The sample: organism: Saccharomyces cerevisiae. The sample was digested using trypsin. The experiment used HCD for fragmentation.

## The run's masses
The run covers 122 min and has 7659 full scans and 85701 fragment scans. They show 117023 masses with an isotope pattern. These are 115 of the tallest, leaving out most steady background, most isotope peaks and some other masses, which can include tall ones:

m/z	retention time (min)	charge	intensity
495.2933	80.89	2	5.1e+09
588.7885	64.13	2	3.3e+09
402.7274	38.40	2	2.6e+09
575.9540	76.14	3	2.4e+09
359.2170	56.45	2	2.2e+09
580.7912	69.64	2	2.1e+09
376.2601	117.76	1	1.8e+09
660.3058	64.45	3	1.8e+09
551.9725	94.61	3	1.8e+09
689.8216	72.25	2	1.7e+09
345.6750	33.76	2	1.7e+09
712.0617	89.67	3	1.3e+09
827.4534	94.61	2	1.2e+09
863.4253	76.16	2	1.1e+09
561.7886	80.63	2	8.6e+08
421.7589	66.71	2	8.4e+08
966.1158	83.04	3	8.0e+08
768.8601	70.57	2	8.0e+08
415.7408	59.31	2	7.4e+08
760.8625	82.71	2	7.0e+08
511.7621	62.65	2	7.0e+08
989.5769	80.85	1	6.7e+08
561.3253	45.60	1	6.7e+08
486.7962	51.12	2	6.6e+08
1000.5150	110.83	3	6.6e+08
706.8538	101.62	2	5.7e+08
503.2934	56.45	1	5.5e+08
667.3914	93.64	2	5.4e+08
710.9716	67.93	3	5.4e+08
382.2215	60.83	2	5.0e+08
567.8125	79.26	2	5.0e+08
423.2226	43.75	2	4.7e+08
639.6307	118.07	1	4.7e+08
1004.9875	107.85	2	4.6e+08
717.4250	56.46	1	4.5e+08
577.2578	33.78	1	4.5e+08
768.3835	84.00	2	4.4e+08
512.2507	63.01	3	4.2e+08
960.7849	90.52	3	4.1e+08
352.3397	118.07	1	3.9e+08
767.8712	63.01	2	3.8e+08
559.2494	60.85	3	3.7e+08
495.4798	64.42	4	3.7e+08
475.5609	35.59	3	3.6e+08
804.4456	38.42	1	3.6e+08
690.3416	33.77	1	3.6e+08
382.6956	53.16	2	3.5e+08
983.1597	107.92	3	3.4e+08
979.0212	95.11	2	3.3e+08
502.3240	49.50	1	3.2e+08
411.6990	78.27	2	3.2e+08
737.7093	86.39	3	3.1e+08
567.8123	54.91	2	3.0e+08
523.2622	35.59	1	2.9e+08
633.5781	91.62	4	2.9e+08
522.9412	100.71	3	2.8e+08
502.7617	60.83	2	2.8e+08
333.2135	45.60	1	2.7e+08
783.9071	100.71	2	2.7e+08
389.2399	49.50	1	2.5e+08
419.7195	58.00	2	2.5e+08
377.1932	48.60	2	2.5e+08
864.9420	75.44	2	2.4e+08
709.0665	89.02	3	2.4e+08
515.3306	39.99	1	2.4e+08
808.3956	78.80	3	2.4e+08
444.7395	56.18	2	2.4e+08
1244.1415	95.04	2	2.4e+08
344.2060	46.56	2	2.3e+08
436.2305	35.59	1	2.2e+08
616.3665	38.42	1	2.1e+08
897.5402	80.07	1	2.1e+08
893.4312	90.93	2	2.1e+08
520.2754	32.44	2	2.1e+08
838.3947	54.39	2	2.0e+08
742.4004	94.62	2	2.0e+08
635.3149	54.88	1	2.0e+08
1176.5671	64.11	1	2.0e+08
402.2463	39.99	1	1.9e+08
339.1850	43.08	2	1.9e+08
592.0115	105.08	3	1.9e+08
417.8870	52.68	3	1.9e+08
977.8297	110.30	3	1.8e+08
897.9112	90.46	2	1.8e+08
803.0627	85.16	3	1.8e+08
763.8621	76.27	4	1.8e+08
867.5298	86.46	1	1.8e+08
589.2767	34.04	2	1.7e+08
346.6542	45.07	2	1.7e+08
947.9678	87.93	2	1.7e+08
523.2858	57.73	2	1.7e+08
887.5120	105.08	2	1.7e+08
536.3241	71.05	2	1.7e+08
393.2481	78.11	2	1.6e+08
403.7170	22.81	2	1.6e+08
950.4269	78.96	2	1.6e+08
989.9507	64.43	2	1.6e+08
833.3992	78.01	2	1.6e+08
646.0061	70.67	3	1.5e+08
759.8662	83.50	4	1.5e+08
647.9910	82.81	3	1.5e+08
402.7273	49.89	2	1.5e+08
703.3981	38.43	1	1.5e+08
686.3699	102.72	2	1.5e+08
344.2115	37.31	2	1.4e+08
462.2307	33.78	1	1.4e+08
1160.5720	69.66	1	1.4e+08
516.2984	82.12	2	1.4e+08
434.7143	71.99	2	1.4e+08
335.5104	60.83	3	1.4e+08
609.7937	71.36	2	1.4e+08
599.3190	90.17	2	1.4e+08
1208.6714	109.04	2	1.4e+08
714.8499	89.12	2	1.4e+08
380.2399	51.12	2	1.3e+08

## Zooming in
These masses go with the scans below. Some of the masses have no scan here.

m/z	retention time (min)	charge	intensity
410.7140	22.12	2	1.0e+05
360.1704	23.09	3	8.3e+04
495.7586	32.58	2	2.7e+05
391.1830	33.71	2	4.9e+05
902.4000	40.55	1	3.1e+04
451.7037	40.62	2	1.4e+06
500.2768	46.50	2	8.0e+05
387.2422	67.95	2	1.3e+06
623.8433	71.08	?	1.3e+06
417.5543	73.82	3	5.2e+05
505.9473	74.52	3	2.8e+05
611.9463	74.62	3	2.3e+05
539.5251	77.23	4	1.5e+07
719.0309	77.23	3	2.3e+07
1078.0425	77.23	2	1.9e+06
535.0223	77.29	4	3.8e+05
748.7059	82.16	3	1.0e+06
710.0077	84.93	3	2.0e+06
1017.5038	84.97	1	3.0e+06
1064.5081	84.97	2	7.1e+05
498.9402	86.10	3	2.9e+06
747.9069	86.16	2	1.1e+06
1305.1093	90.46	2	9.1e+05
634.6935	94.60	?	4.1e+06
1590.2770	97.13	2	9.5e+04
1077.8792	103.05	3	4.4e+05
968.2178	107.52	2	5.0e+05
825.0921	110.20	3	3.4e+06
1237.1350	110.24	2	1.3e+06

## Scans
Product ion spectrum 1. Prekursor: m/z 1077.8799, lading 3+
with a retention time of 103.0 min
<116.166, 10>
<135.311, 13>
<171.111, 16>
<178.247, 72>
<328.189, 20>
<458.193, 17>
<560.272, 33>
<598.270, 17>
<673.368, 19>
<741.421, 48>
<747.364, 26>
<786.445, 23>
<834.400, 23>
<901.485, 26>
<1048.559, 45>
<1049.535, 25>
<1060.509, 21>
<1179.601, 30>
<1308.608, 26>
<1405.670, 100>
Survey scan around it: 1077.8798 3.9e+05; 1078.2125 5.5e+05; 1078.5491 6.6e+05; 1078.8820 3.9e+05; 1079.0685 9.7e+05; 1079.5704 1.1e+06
Interpreted peaks: 560.272 is y4 | 673.368 is y5 | 786.445 is y6 | 901.485 is y7 | 1048.559 is y8 | 1179.601 is y9 | 1308.608 is y10 | 1405.670 is y11 | 171.111 is b2
Call: GLLTSGAQSLVSKPVSEGDPEMFDILQQER [90%]

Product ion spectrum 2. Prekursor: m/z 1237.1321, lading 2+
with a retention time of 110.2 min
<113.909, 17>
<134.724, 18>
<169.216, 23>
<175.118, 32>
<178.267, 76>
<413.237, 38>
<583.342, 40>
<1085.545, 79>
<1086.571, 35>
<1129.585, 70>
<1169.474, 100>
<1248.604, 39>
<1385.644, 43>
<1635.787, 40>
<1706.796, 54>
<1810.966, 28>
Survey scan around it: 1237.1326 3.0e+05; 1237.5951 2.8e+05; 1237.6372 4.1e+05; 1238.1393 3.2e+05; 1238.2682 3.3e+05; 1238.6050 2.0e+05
Interpreted peaks: 175.118 is y1 | 1085.545 is y9 | 1248.604 is y10 | 1706.796 is y14 | 413.237 is b4 | 583.342 is b6
Call: DLLAVAIAASYHYPEIEDLVDR [90%]

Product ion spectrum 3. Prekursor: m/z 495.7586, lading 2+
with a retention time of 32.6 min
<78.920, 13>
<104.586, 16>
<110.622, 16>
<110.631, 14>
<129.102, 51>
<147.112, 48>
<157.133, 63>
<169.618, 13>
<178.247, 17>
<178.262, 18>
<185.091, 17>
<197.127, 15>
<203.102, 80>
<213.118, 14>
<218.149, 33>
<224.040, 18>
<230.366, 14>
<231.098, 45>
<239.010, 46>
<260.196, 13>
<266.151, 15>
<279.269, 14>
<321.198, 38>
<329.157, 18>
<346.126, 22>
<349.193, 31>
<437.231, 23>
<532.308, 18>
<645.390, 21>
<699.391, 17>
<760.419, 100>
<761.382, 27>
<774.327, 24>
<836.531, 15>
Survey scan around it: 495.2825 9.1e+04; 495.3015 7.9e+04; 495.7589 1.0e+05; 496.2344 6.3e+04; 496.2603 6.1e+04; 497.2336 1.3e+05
Interpreted peaks: 147.112 is y1 | 532.308 is y4 | 645.390 is y5 | 760.419 is y6 | 231.098 is b2 | 346.126 is b3 | 129.102 is y1-H2O | 203.102 is a2
Call: TEDIEQKK [98%]

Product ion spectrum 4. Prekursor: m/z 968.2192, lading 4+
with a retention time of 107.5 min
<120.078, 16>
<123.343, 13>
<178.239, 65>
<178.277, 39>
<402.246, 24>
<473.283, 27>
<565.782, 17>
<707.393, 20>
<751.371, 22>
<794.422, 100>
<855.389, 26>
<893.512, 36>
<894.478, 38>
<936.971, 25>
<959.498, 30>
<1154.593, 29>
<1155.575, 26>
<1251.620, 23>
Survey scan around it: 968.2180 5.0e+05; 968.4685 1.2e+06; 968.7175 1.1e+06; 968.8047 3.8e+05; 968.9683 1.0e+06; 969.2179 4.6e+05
Interpreted peaks: 402.246 is y4 | 473.283 is y5 | 794.422 is y8 | 1154.593 is y11 | 936.971 is y18-NH3²⁺
Call: EHAM(ox)GAIMNGISAFGANYKPYGGTFLNFVSYAAGAVR via the M+1 peak [25%]; EHAMGAIM(ox)NGISAFGANYKPYGGTFLNFVSYAAGAVR via the M+1 peak [25%]; EHAM(ox)GAIMN(deam)GISAFGANYKPYGGTFLNFVSYAAGAVR [5%]

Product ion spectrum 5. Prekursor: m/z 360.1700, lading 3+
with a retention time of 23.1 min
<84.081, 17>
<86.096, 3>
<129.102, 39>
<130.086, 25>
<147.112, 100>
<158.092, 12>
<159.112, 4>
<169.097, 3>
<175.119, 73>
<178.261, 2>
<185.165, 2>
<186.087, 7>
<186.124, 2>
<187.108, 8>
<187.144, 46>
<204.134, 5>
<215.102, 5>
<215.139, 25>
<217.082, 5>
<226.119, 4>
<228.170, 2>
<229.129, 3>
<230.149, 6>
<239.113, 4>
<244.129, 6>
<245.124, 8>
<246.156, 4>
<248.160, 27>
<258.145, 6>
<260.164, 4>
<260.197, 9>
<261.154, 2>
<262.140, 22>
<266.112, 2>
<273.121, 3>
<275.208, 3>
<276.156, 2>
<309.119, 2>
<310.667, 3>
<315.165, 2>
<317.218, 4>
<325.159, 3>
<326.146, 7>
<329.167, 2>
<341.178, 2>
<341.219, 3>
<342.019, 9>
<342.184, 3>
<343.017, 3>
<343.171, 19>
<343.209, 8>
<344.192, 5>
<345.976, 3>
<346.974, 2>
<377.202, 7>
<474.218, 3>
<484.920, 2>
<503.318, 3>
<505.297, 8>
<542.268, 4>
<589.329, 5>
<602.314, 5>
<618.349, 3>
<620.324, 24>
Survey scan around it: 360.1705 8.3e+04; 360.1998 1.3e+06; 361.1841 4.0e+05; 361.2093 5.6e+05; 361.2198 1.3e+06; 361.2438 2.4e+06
Interpreted peaks: nothing assigned
Call: no confident match

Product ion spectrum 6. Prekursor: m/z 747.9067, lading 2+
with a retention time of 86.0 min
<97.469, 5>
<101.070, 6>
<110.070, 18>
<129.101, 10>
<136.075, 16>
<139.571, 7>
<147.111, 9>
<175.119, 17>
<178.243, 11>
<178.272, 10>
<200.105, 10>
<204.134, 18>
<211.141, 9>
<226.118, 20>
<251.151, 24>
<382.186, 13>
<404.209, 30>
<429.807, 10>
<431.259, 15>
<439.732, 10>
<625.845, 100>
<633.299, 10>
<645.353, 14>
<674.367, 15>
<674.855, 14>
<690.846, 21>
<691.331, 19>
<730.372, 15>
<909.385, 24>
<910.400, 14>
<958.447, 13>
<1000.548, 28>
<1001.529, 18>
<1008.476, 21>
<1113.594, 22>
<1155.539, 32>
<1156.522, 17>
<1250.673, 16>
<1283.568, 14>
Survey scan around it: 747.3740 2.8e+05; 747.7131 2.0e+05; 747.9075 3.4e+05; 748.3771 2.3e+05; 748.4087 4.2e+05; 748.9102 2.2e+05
Interpreted peaks: 147.111 is y1 | 204.134 is y2 | 431.259 is y5 | 645.353 is y7 | 1000.548 is y10 | 1250.673 is y12 | 625.845 is y12²⁺ | 674.367 is y13²⁺ | 382.186 is b3 | 674.855 is b13²⁺ | 129.101 is y1-H2O | 101.070 is immonium Q | 110.070 is immonium H
Call: FPHLNIQVDGGLGK [99%]

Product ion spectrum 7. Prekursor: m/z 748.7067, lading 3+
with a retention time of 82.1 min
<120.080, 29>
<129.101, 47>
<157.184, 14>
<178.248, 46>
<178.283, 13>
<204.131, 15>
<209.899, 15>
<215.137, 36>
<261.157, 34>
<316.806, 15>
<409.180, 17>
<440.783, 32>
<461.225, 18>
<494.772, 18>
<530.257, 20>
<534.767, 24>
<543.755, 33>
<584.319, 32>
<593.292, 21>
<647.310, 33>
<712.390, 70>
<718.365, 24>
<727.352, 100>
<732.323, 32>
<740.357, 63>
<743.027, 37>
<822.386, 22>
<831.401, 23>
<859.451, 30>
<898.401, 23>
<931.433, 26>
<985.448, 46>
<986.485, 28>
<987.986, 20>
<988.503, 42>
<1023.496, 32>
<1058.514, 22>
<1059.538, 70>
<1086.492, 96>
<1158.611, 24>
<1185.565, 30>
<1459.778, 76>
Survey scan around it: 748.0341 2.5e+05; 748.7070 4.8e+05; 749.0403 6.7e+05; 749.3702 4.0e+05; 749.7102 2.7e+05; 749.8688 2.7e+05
Interpreted peaks: 204.131 is y2 | 261.157 is y3 | 647.310 is y6 | 898.401 is y8 | 985.448 is y9 | 1086.492 is y10 | 543.755 is y10²⁺ | 1185.565 is y11 | 593.292 is y11²⁺ | 1058.514 is y21²⁺ | 712.390 is b8 | 859.451 is b9 | 988.503 is b10 | 1059.538 is b11 | 1158.611 is b12 | 129.101 is y1-H2O | 822.386 is y16-NH3²⁺ | 743.027 is prec-NH3³⁺ | 120.080 is immonium F
Call: KAALEAGAFEAVTSNHWAEGGK [99%]

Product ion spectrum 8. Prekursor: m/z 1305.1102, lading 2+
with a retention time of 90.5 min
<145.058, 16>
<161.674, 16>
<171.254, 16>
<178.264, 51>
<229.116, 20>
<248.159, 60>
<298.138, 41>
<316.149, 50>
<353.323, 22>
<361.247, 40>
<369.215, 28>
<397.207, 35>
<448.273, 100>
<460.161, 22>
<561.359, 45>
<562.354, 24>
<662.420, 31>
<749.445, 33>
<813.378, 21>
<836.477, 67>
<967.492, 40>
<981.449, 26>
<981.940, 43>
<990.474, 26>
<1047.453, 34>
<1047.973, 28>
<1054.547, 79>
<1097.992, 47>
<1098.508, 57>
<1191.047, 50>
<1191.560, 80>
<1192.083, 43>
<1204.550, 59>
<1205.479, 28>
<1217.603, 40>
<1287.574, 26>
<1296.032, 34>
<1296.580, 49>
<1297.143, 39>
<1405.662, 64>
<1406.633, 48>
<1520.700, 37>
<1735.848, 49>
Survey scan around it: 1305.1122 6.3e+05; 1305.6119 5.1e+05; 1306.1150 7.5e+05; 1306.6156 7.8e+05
Interpreted peaks: 248.159 is y2 | 361.247 is y3 | 448.273 is y4 | 561.359 is y5 | 662.420 is y6 | 749.445 is y7 | 836.477 is y8 | 1054.547 is y10 | 1217.603 is y11 | 1405.662 is y13 | 1520.700 is y14 | 1735.848 is y16 | 1097.992 is y20²⁺ | 1191.047 is y22²⁺ | 229.116 is b2 | 316.149 is b3 | 1204.550 is b11 | 981.449 is y18-NH3²⁺ | 298.138 is b3-H2O | 397.207 is b4-H2O | 1296.580 is prec-NH3²⁺
Call: LDSVTDQDSKDSTYSMSSTLSLTK [99%]

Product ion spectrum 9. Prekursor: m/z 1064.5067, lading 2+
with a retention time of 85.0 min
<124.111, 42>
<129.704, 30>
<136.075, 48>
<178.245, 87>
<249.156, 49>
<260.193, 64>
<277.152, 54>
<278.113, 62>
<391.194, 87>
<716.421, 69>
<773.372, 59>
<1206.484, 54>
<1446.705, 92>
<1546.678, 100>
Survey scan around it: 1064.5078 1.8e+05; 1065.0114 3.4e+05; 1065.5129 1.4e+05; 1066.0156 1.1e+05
Interpreted peaks: 260.193 is y2 | 716.421 is y6 | 1446.705 is y12 | 277.152 is b2 | 391.194 is b3 | 249.156 is a2 | 278.113 is int. YN | 136.075 is immonium Y
Call: LYNYQDDENEKLIDDLK [90%]

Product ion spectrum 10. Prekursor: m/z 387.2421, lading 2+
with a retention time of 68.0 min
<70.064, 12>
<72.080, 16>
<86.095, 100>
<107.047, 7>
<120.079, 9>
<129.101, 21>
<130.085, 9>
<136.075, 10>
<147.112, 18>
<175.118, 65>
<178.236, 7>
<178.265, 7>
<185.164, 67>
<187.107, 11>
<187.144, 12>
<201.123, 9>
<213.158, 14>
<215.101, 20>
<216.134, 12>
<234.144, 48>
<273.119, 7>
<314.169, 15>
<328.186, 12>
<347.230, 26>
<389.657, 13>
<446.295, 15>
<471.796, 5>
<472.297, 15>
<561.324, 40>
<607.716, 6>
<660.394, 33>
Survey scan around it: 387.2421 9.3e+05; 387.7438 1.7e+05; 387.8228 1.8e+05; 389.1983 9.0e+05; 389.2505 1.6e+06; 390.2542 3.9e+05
Interpreted peaks: 147.112 is y1 | 234.144 is y2 | 347.230 is y3 | 446.295 is y4 | 561.324 is y5 | 660.394 is y6 | 213.158 is b2 | 328.186 is b3 | 129.101 is y1-H2O | 130.085 is y1-NH3 | 216.134 is y2-H2O | 185.164 is a2 | 187.107 is int. VD-CO | 201.123 is int. LS | 215.101 is int. VD | 314.169 is int. VDV | 72.080 is immonium V | 86.095 is immonium L/I
Call: IVDVLSK [99%]

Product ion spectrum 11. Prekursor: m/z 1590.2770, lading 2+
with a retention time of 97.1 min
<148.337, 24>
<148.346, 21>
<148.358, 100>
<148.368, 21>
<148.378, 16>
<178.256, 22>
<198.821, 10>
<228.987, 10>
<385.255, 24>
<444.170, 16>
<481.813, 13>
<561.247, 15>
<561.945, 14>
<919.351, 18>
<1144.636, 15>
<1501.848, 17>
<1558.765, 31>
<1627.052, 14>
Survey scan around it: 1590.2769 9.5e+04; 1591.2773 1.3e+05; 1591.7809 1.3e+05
Interpreted peaks: 385.255 is y3 | 1144.636 is y10 | 1501.848 is y13 | 561.247 is b6 | 919.351 is b9 | 444.170 is b5-H2O
Call: (ac)-TSSSGVDNEISLDSPM(ox)PIFNESSTLKPIR [60%]

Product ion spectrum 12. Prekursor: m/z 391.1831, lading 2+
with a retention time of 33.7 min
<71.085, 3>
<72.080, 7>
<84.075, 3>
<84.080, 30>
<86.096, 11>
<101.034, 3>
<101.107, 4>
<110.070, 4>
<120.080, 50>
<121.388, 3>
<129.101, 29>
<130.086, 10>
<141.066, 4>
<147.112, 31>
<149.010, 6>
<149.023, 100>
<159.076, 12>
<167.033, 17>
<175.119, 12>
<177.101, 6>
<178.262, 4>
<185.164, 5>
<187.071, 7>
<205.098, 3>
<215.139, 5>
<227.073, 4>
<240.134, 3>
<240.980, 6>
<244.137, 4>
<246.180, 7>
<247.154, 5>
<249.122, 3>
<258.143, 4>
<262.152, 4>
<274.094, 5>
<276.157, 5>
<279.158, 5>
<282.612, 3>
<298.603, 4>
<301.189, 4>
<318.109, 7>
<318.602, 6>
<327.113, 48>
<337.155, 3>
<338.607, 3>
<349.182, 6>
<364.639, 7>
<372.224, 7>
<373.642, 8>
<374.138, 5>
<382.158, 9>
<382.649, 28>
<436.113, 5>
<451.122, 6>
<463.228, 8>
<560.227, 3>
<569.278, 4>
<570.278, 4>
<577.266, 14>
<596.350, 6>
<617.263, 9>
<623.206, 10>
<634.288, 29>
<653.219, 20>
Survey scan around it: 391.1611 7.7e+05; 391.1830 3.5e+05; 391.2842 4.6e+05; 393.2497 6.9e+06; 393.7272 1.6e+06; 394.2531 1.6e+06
Interpreted peaks: 175.119 is y1 | 262.152 is y2 | 349.182 is y3 | 463.228 is y4 | 577.266 is y5 | 634.288 is y6 | 205.098 is b2 | 244.137 is y2-H2O | 617.263 is y6-NH3 | 177.101 is a2 | 120.080 is immonium F
Call: FGNNSSR [99%]

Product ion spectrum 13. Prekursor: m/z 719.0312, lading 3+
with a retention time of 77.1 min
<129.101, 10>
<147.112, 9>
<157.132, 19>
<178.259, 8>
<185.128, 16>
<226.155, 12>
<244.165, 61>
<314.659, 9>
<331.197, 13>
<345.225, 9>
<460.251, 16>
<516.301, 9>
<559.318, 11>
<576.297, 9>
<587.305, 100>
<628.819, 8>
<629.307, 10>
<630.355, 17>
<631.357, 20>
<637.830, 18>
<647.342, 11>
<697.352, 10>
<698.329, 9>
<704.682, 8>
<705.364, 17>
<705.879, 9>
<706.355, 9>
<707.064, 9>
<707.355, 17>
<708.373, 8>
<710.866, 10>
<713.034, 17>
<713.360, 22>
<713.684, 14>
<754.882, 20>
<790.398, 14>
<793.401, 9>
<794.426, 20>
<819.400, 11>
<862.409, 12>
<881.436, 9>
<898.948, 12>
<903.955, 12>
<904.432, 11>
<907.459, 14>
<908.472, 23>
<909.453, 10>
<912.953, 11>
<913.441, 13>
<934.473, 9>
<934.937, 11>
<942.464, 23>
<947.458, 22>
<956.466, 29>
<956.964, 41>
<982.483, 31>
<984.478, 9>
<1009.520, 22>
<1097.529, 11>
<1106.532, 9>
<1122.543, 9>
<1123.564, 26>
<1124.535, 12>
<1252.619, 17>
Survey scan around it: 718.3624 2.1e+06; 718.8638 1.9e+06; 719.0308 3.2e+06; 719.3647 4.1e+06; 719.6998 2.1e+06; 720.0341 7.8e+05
Interpreted peaks: 147.112 is y1 | 244.165 is y2 | 331.197 is y3 | 576.297 is y6 | 647.342 is y7 | 881.436 is y9 | 982.483 is y10 | 1097.529 is y11 | 314.659 is b5²⁺ | 587.305 is b10²⁺ | 637.830 is b11²⁺ | 754.882 is b13²⁺ | 790.398 is b14²⁺ | 862.409 is b16²⁺ | 912.953 is b17²⁺ | 956.466 is b18²⁺ | 129.101 is y1-H2O | 226.155 is y2-H2O | 628.819 is b11-H2O²⁺ | 629.307 is b11-NH3²⁺ | 903.955 is b17-H2O²⁺ | 904.432 is b17-NH3²⁺ | 947.458 is b18-H2O²⁺ | 713.034 is prec-H2O³⁺ | 713.360 is prec-NH3³⁺ | 956.964 is b18²⁺ isotope
Call: GRREEIFGLDTYAAGSTSPK [99%]

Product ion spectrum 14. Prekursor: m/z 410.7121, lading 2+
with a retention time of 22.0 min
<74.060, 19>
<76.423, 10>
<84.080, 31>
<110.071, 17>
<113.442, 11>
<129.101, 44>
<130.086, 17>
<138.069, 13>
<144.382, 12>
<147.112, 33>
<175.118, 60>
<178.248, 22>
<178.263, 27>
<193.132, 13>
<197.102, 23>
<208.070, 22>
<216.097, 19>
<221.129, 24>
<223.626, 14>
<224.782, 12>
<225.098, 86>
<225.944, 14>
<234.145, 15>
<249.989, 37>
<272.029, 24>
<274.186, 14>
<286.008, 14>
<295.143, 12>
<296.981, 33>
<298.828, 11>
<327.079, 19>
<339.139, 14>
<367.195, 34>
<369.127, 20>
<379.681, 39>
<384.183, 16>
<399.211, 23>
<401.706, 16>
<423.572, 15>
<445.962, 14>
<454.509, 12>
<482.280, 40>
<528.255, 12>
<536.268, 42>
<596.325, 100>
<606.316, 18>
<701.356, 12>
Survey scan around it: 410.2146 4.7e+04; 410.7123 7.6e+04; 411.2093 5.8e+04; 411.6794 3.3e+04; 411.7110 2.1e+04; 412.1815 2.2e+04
Interpreted peaks: 175.118 is y1 | 274.186 is y2 | 482.280 is y4 | 596.325 is y5 | 367.195 is y6²⁺ | 225.098 is b2 | 339.139 is b3 | 197.102 is a2 | 401.706 is prec-H2O²⁺ | 110.071 is immonium H
Call: SHNAHVR [95%]

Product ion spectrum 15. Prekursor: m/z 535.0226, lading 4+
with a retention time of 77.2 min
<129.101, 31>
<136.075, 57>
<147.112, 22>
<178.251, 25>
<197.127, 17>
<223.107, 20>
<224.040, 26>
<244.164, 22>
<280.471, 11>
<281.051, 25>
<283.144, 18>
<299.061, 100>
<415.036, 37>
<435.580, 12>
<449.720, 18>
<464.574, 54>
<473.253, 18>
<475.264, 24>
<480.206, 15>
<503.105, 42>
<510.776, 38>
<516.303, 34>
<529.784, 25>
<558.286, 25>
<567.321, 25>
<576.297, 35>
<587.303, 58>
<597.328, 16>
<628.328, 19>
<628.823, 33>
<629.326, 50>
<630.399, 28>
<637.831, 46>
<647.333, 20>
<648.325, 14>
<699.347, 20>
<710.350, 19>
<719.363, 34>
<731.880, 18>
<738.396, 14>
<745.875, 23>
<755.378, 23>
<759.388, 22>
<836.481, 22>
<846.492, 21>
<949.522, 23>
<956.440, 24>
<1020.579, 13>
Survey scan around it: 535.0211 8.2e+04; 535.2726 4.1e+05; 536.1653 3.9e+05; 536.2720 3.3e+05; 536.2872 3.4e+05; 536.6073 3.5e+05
Interpreted peaks: nothing assigned
Call: unknown

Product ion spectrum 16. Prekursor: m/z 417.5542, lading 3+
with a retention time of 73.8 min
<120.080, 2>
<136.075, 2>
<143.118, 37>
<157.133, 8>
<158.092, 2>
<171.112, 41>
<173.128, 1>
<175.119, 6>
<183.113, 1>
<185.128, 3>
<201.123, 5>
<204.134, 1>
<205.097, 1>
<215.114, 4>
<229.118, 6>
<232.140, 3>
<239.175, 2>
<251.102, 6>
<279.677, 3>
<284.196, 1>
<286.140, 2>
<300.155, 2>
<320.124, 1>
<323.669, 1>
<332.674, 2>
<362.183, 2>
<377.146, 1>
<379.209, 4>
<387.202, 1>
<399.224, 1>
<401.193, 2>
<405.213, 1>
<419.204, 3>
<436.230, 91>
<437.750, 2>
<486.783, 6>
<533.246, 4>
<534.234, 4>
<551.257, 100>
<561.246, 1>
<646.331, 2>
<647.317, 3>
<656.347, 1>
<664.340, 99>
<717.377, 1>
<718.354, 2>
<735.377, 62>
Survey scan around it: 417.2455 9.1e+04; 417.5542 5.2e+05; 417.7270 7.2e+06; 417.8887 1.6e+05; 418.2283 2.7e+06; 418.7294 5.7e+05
Interpreted peaks: 175.119 is y1 | 232.140 is y2 | 379.209 is y3 | 201.123 is b3²⁺ | 646.331 is b6 | 323.669 is b6²⁺ | 436.230 is b8²⁺ | 158.092 is y1-NH3 | 215.114 is y2-NH3 | 362.183 is y3-NH3 | 377.146 is int. MASS | 120.080 is immonium F
Call: RLMASSPQFGR via the M+1 peak [85%]

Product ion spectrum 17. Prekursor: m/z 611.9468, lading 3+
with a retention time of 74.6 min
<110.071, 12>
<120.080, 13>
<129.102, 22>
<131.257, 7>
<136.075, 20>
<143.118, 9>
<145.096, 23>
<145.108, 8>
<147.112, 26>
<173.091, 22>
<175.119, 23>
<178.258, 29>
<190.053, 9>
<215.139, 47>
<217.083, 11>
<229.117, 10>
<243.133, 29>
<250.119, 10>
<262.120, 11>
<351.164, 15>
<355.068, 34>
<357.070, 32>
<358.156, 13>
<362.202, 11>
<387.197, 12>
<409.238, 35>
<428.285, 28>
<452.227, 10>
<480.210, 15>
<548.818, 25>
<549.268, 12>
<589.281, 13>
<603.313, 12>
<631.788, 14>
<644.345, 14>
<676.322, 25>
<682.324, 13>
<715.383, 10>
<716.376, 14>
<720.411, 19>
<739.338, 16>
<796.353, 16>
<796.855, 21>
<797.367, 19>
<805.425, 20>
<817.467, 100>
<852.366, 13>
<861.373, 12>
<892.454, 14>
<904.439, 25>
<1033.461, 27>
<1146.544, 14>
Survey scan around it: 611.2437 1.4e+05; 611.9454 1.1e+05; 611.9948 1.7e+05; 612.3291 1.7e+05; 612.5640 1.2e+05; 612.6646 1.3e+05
Interpreted peaks: 175.119 is y1 | 452.227 is y3 | 589.281 is y4 | 676.322 is y5 | 904.439 is y7 | 1033.461 is y8 | 1146.544 is y9 | 796.353 is y13²⁺ | 243.133 is b2 | 358.156 is b3 | 852.366 is y14-NH3²⁺ | 215.139 is a2 | 110.071 is immonium H | 136.075 is immonium Y | 796.855 is y13²⁺ isotope
Call: LEDNTDLEDISHNYR [99%]

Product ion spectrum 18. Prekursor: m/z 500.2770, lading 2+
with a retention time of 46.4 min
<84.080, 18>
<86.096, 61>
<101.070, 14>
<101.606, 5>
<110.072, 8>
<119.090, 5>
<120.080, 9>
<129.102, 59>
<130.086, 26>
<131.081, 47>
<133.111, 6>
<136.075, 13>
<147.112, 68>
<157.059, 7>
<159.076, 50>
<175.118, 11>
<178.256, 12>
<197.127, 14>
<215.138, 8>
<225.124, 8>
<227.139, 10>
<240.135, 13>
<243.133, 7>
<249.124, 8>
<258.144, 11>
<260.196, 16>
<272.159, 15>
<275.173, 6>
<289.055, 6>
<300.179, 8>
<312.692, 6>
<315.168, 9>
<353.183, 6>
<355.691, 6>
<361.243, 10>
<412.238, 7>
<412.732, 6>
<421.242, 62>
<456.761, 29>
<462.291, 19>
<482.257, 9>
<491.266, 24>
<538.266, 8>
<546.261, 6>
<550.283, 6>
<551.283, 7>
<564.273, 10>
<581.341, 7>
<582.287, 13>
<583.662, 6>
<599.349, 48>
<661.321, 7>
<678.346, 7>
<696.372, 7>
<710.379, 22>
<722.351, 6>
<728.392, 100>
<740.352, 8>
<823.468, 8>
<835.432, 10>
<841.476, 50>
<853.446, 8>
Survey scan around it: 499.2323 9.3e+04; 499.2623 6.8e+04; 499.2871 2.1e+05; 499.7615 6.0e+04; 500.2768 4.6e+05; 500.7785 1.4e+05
Interpreted peaks: 147.112 is y1 | 260.196 is y2 | 361.243 is y3 | 462.291 is y4 | 599.349 is y5 | 300.179 is y5²⁺ | 728.392 is y6 | 841.476 is y7 | 421.242 is y7²⁺ | 456.761 is y8²⁺ | 159.076 is b2 | 272.159 is b3 | 538.266 is b5 | 740.352 is b7 | 853.446 is b8 | 129.102 is y1-H2O | 130.086 is y1-NH3 | 581.341 is y5-H2O | 710.379 is y6-H2O | 355.691 is y6-H2O²⁺ | 823.468 is y7-H2O | 412.238 is y7-H2O²⁺ | 412.732 is y7-NH3²⁺ | 722.351 is b7-H2O | 835.432 is b8-H2O | 131.081 is a2 | 491.266 is prec-H2O²⁺ | 197.127 is int. TL-H2O | 215.138 is int. TL | 225.124 is int. IE-H2O | 243.133 is int. IE | 84.080 is immonium K-NH3 | 86.096 is immonium L/I | 110.072 is immonium H
Call: SAIEHTTLK [99%]

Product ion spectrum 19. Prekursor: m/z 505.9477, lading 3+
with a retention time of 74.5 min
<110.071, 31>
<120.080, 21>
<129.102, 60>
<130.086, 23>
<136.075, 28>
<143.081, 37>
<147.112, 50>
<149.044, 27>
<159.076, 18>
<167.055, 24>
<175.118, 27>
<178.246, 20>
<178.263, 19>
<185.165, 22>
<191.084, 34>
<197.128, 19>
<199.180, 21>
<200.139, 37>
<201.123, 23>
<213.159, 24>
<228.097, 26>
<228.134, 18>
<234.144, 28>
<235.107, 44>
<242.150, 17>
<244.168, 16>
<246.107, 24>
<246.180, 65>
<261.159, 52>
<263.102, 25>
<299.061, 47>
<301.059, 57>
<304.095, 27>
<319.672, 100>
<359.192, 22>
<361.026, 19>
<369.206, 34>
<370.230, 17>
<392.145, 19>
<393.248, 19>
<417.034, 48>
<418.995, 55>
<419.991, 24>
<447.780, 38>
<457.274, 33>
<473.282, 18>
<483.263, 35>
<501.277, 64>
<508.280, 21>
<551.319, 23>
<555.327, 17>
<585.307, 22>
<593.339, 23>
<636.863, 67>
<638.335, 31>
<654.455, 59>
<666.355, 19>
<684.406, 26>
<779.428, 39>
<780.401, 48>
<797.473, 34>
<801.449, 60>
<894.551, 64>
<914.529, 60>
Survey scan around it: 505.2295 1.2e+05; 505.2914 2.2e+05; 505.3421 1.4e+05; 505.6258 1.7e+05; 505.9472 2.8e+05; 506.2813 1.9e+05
Interpreted peaks: 147.112 is y1 | 234.144 is y2 | 551.319 is y5 | 779.428 is y7 | 508.280 is y9²⁺ | 501.277 is b5 | 638.335 is b6 | 319.672 is b6²⁺ | 369.206 is b7²⁺ | 483.263 is b9²⁺ | 585.307 is b11²⁺ | 129.102 is y1-H2O | 130.086 is y1-NH3 | 473.282 is a5 | 228.097 is int. GST-H2O | 246.107 is int. GST | 110.071 is immonium H | 120.080 is immonium F
Call: RGSTVHVIDFGLSK [99%]

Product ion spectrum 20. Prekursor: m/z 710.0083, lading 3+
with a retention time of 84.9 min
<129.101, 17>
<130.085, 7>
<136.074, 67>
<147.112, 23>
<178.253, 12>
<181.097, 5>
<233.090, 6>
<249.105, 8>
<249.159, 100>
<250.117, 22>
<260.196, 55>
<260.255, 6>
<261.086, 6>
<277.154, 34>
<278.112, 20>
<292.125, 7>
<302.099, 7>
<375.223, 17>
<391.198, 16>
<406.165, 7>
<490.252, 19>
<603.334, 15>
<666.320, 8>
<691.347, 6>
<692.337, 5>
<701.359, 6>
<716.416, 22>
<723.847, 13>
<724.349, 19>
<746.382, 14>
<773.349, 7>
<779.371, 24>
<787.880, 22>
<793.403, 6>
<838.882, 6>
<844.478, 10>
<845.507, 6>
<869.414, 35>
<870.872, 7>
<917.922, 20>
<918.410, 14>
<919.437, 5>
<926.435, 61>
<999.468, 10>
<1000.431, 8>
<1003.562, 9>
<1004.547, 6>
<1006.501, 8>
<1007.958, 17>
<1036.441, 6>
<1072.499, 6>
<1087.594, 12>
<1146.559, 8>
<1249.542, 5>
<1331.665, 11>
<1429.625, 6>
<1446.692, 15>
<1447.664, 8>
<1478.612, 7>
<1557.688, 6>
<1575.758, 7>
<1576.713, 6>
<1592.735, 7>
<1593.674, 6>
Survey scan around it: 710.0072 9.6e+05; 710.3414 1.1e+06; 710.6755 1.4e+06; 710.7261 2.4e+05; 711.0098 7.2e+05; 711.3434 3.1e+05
The same neutral mass as scan 9, at another charge and at about the same time. Shared peaks include scan 9's b2, b3, y2, y6 and y12.
Interpreted peaks: 147.112 is y1 | 260.196 is y2 | 375.223 is y3 | 490.252 is y4 | 603.334 is y5 | 716.416 is y6 | 1087.594 is y9 | 1331.665 is y11 | 1446.692 is y12 | 723.847 is y12²⁺ | 787.880 is y13²⁺ | 869.414 is y14²⁺ | 926.435 is y15²⁺ | 1007.958 is y16²⁺ | 277.154 is b2 | 391.198 is b3 | 129.101 is y1-H2O | 130.085 is y1-NH3 | 779.371 is y13-NH3²⁺ | 917.922 is y15-NH3²⁺ | 249.159 is a2 | 250.117 is int. YN-CO | 278.112 is int. YN | 136.074 is immonium Y | 724.349 is y12²⁺ isotope
Call: LYNYQDDENEKLIDDLK [99%]

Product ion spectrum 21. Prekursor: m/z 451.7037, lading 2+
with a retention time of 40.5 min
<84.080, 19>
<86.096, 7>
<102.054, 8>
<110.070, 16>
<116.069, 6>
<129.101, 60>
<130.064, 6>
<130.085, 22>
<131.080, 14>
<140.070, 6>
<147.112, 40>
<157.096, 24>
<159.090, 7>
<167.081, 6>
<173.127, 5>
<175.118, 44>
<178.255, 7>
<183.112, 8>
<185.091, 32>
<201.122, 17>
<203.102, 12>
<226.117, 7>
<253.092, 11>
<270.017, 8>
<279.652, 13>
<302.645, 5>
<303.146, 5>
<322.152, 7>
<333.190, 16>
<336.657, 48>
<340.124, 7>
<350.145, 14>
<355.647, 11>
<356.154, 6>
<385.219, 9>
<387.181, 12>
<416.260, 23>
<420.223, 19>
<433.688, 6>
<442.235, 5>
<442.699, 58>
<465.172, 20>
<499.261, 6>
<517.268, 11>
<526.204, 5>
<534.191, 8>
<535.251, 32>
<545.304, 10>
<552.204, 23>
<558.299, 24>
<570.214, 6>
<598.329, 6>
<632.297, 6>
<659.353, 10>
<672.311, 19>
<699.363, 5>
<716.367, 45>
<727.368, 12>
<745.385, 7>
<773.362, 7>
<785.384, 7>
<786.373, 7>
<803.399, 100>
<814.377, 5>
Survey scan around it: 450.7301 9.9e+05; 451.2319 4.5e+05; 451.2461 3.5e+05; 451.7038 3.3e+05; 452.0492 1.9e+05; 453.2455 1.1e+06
Interpreted peaks: 147.112 is y1 | 333.190 is y2 | 420.223 is y3 | 535.251 is y4 | 672.311 is y5 | 336.657 is y5²⁺ | 773.362 is y6 | 387.181 is y6²⁺ | 570.214 is b5 | 129.101 is y1-H2O | 130.085 is y1-NH3 | 350.145 is b3-H2O | 465.172 is b4-H2O | 552.204 is b5-H2O | 102.054 is a1 | 203.102 is a2 | 442.699 is prec-H2O²⁺ | 340.124 is int. HDS | 526.204 is int. HDSW | 84.080 is immonium K-NH3 | 110.070 is immonium H | 159.090 is immonium W
Call: ETHDSWK [99%]

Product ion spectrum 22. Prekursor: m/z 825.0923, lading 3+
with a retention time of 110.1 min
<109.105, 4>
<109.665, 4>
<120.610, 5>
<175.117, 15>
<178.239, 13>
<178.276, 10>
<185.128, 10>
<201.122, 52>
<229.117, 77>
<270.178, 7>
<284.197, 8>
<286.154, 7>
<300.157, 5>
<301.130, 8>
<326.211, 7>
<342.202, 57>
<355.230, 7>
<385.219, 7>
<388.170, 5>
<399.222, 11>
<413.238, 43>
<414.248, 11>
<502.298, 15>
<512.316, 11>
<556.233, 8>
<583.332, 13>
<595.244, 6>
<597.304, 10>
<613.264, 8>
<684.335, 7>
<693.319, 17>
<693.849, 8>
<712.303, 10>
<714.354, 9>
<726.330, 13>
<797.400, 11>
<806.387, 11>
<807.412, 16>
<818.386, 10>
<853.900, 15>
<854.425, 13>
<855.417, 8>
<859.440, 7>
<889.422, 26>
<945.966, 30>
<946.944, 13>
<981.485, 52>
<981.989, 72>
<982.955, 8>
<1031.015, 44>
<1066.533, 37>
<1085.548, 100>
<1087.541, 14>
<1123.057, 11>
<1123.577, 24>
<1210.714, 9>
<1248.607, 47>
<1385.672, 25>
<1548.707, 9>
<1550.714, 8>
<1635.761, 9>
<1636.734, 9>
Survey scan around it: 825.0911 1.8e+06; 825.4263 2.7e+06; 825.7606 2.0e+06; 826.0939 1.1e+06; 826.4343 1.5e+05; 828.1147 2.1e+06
Same neutral mass as scan 2, at another charge and at about the same time. Shared peaks include that scan's b4, y1, y9 and y10.
Interpreted peaks: 175.117 is y1 | 502.298 is y4 | 859.440 is y7 | 1085.548 is y9 | 1248.607 is y10 | 1385.672 is y11 | 1548.707 is y12 | 1635.761 is y13 | 818.386 is y13²⁺ | 853.900 is y14²⁺ | 889.422 is y15²⁺ | 945.966 is y16²⁺ | 981.485 is y17²⁺ | 1031.015 is y18²⁺ | 1066.533 is y19²⁺ | 229.117 is b2 | 342.202 is b3 | 413.238 is b4 | 300.157 is y5-H2O²⁺ | 684.335 is y11-H2O²⁺ | 201.122 is a2 | 185.128 is int. LA | 284.197 is int. LAV | 301.130 is int. YH | 981.989 is y17²⁺ isotope
Call: DLLAVAIAASYHYPEIEDLVDR [99%]

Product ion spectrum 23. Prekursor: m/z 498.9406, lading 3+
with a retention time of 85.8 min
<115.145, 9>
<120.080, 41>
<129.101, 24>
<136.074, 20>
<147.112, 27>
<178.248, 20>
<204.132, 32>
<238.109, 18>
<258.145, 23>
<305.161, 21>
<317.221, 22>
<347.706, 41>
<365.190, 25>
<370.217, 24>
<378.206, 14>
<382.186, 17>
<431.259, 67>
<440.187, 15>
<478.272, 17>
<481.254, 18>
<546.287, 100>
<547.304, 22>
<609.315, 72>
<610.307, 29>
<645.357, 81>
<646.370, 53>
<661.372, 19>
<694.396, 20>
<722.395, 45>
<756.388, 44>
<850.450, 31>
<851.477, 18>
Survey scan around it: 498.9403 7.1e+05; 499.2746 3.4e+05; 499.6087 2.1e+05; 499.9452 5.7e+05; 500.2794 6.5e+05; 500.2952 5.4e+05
The same neutral mass as scan 6, at another charge and at about the same time. Shared peaks include scan 6's b3, y1, y2, y5 and y7.
Interpreted peaks: 147.112 is y1 | 204.132 is y2 | 317.221 is y3 | 431.259 is y5 | 546.287 is y6 | 645.357 is y7 | 382.186 is b3 | 609.315 is b5 | 305.161 is b5²⁺ | 722.395 is b6 | 850.450 is b7 | 129.101 is y1-H2O | 756.388 is y8-NH3 | 378.206 is y8-H2O²⁺ | 365.190 is int. HLN | 478.272 is int. HLNI | 120.080 is immonium F
Call: FPHLNIQVDGGLGK [99%]

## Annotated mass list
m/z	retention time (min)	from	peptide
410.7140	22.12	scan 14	SHNAHVR
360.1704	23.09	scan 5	not assigned
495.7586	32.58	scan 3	TEDIEQKK
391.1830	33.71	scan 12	FGNNSSR
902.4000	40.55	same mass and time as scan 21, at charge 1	ETHDSWK
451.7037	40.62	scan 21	ETHDSWK
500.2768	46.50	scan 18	SAIEHTTLK
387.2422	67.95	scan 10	IVDVLSK
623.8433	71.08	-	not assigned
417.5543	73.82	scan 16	RLMASSPQFGR via the M+1 peak
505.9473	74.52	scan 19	RGSTVHVIDFGLSK
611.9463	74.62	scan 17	LEDNTDLEDISHNYR
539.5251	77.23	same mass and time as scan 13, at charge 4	GRREEIFGLDTYAAGSTSPK
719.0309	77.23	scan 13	GRREEIFGLDTYAAGSTSPK
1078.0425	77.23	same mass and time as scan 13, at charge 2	GRREEIFGLDTYAAGSTSPK
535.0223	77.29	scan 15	not assigned
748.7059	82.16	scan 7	KAALEAGAFEAVTSNHWAEGGK
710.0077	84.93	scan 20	LYNYQDDENEKLIDDLK
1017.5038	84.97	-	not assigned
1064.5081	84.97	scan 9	LYNYQDDENEKLIDDLK
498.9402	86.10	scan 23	FPHLNIQVDGGLGK
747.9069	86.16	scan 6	FPHLNIQVDGGLGK
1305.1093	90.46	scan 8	LDSVTDQDSKDSTYSMSSTLSLTK
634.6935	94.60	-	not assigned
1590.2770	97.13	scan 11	(ac)-TSSSGVDNEISLDSPM(ox)PIFNESSTLKPIR (uncertain)
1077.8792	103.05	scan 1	GLLTSGAQSLVSKPVSEGDPEMFDILQQER
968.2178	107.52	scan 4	EHAM(ox)GAIMNGISAFGANYKPYGGTFLNFVSYAAGAVR via the M+1 peak (only a guess)
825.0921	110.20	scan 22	DLLAVAIAASYHYPEIEDLVDR
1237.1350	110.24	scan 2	DLLAVAIAASYHYPEIEDLVDR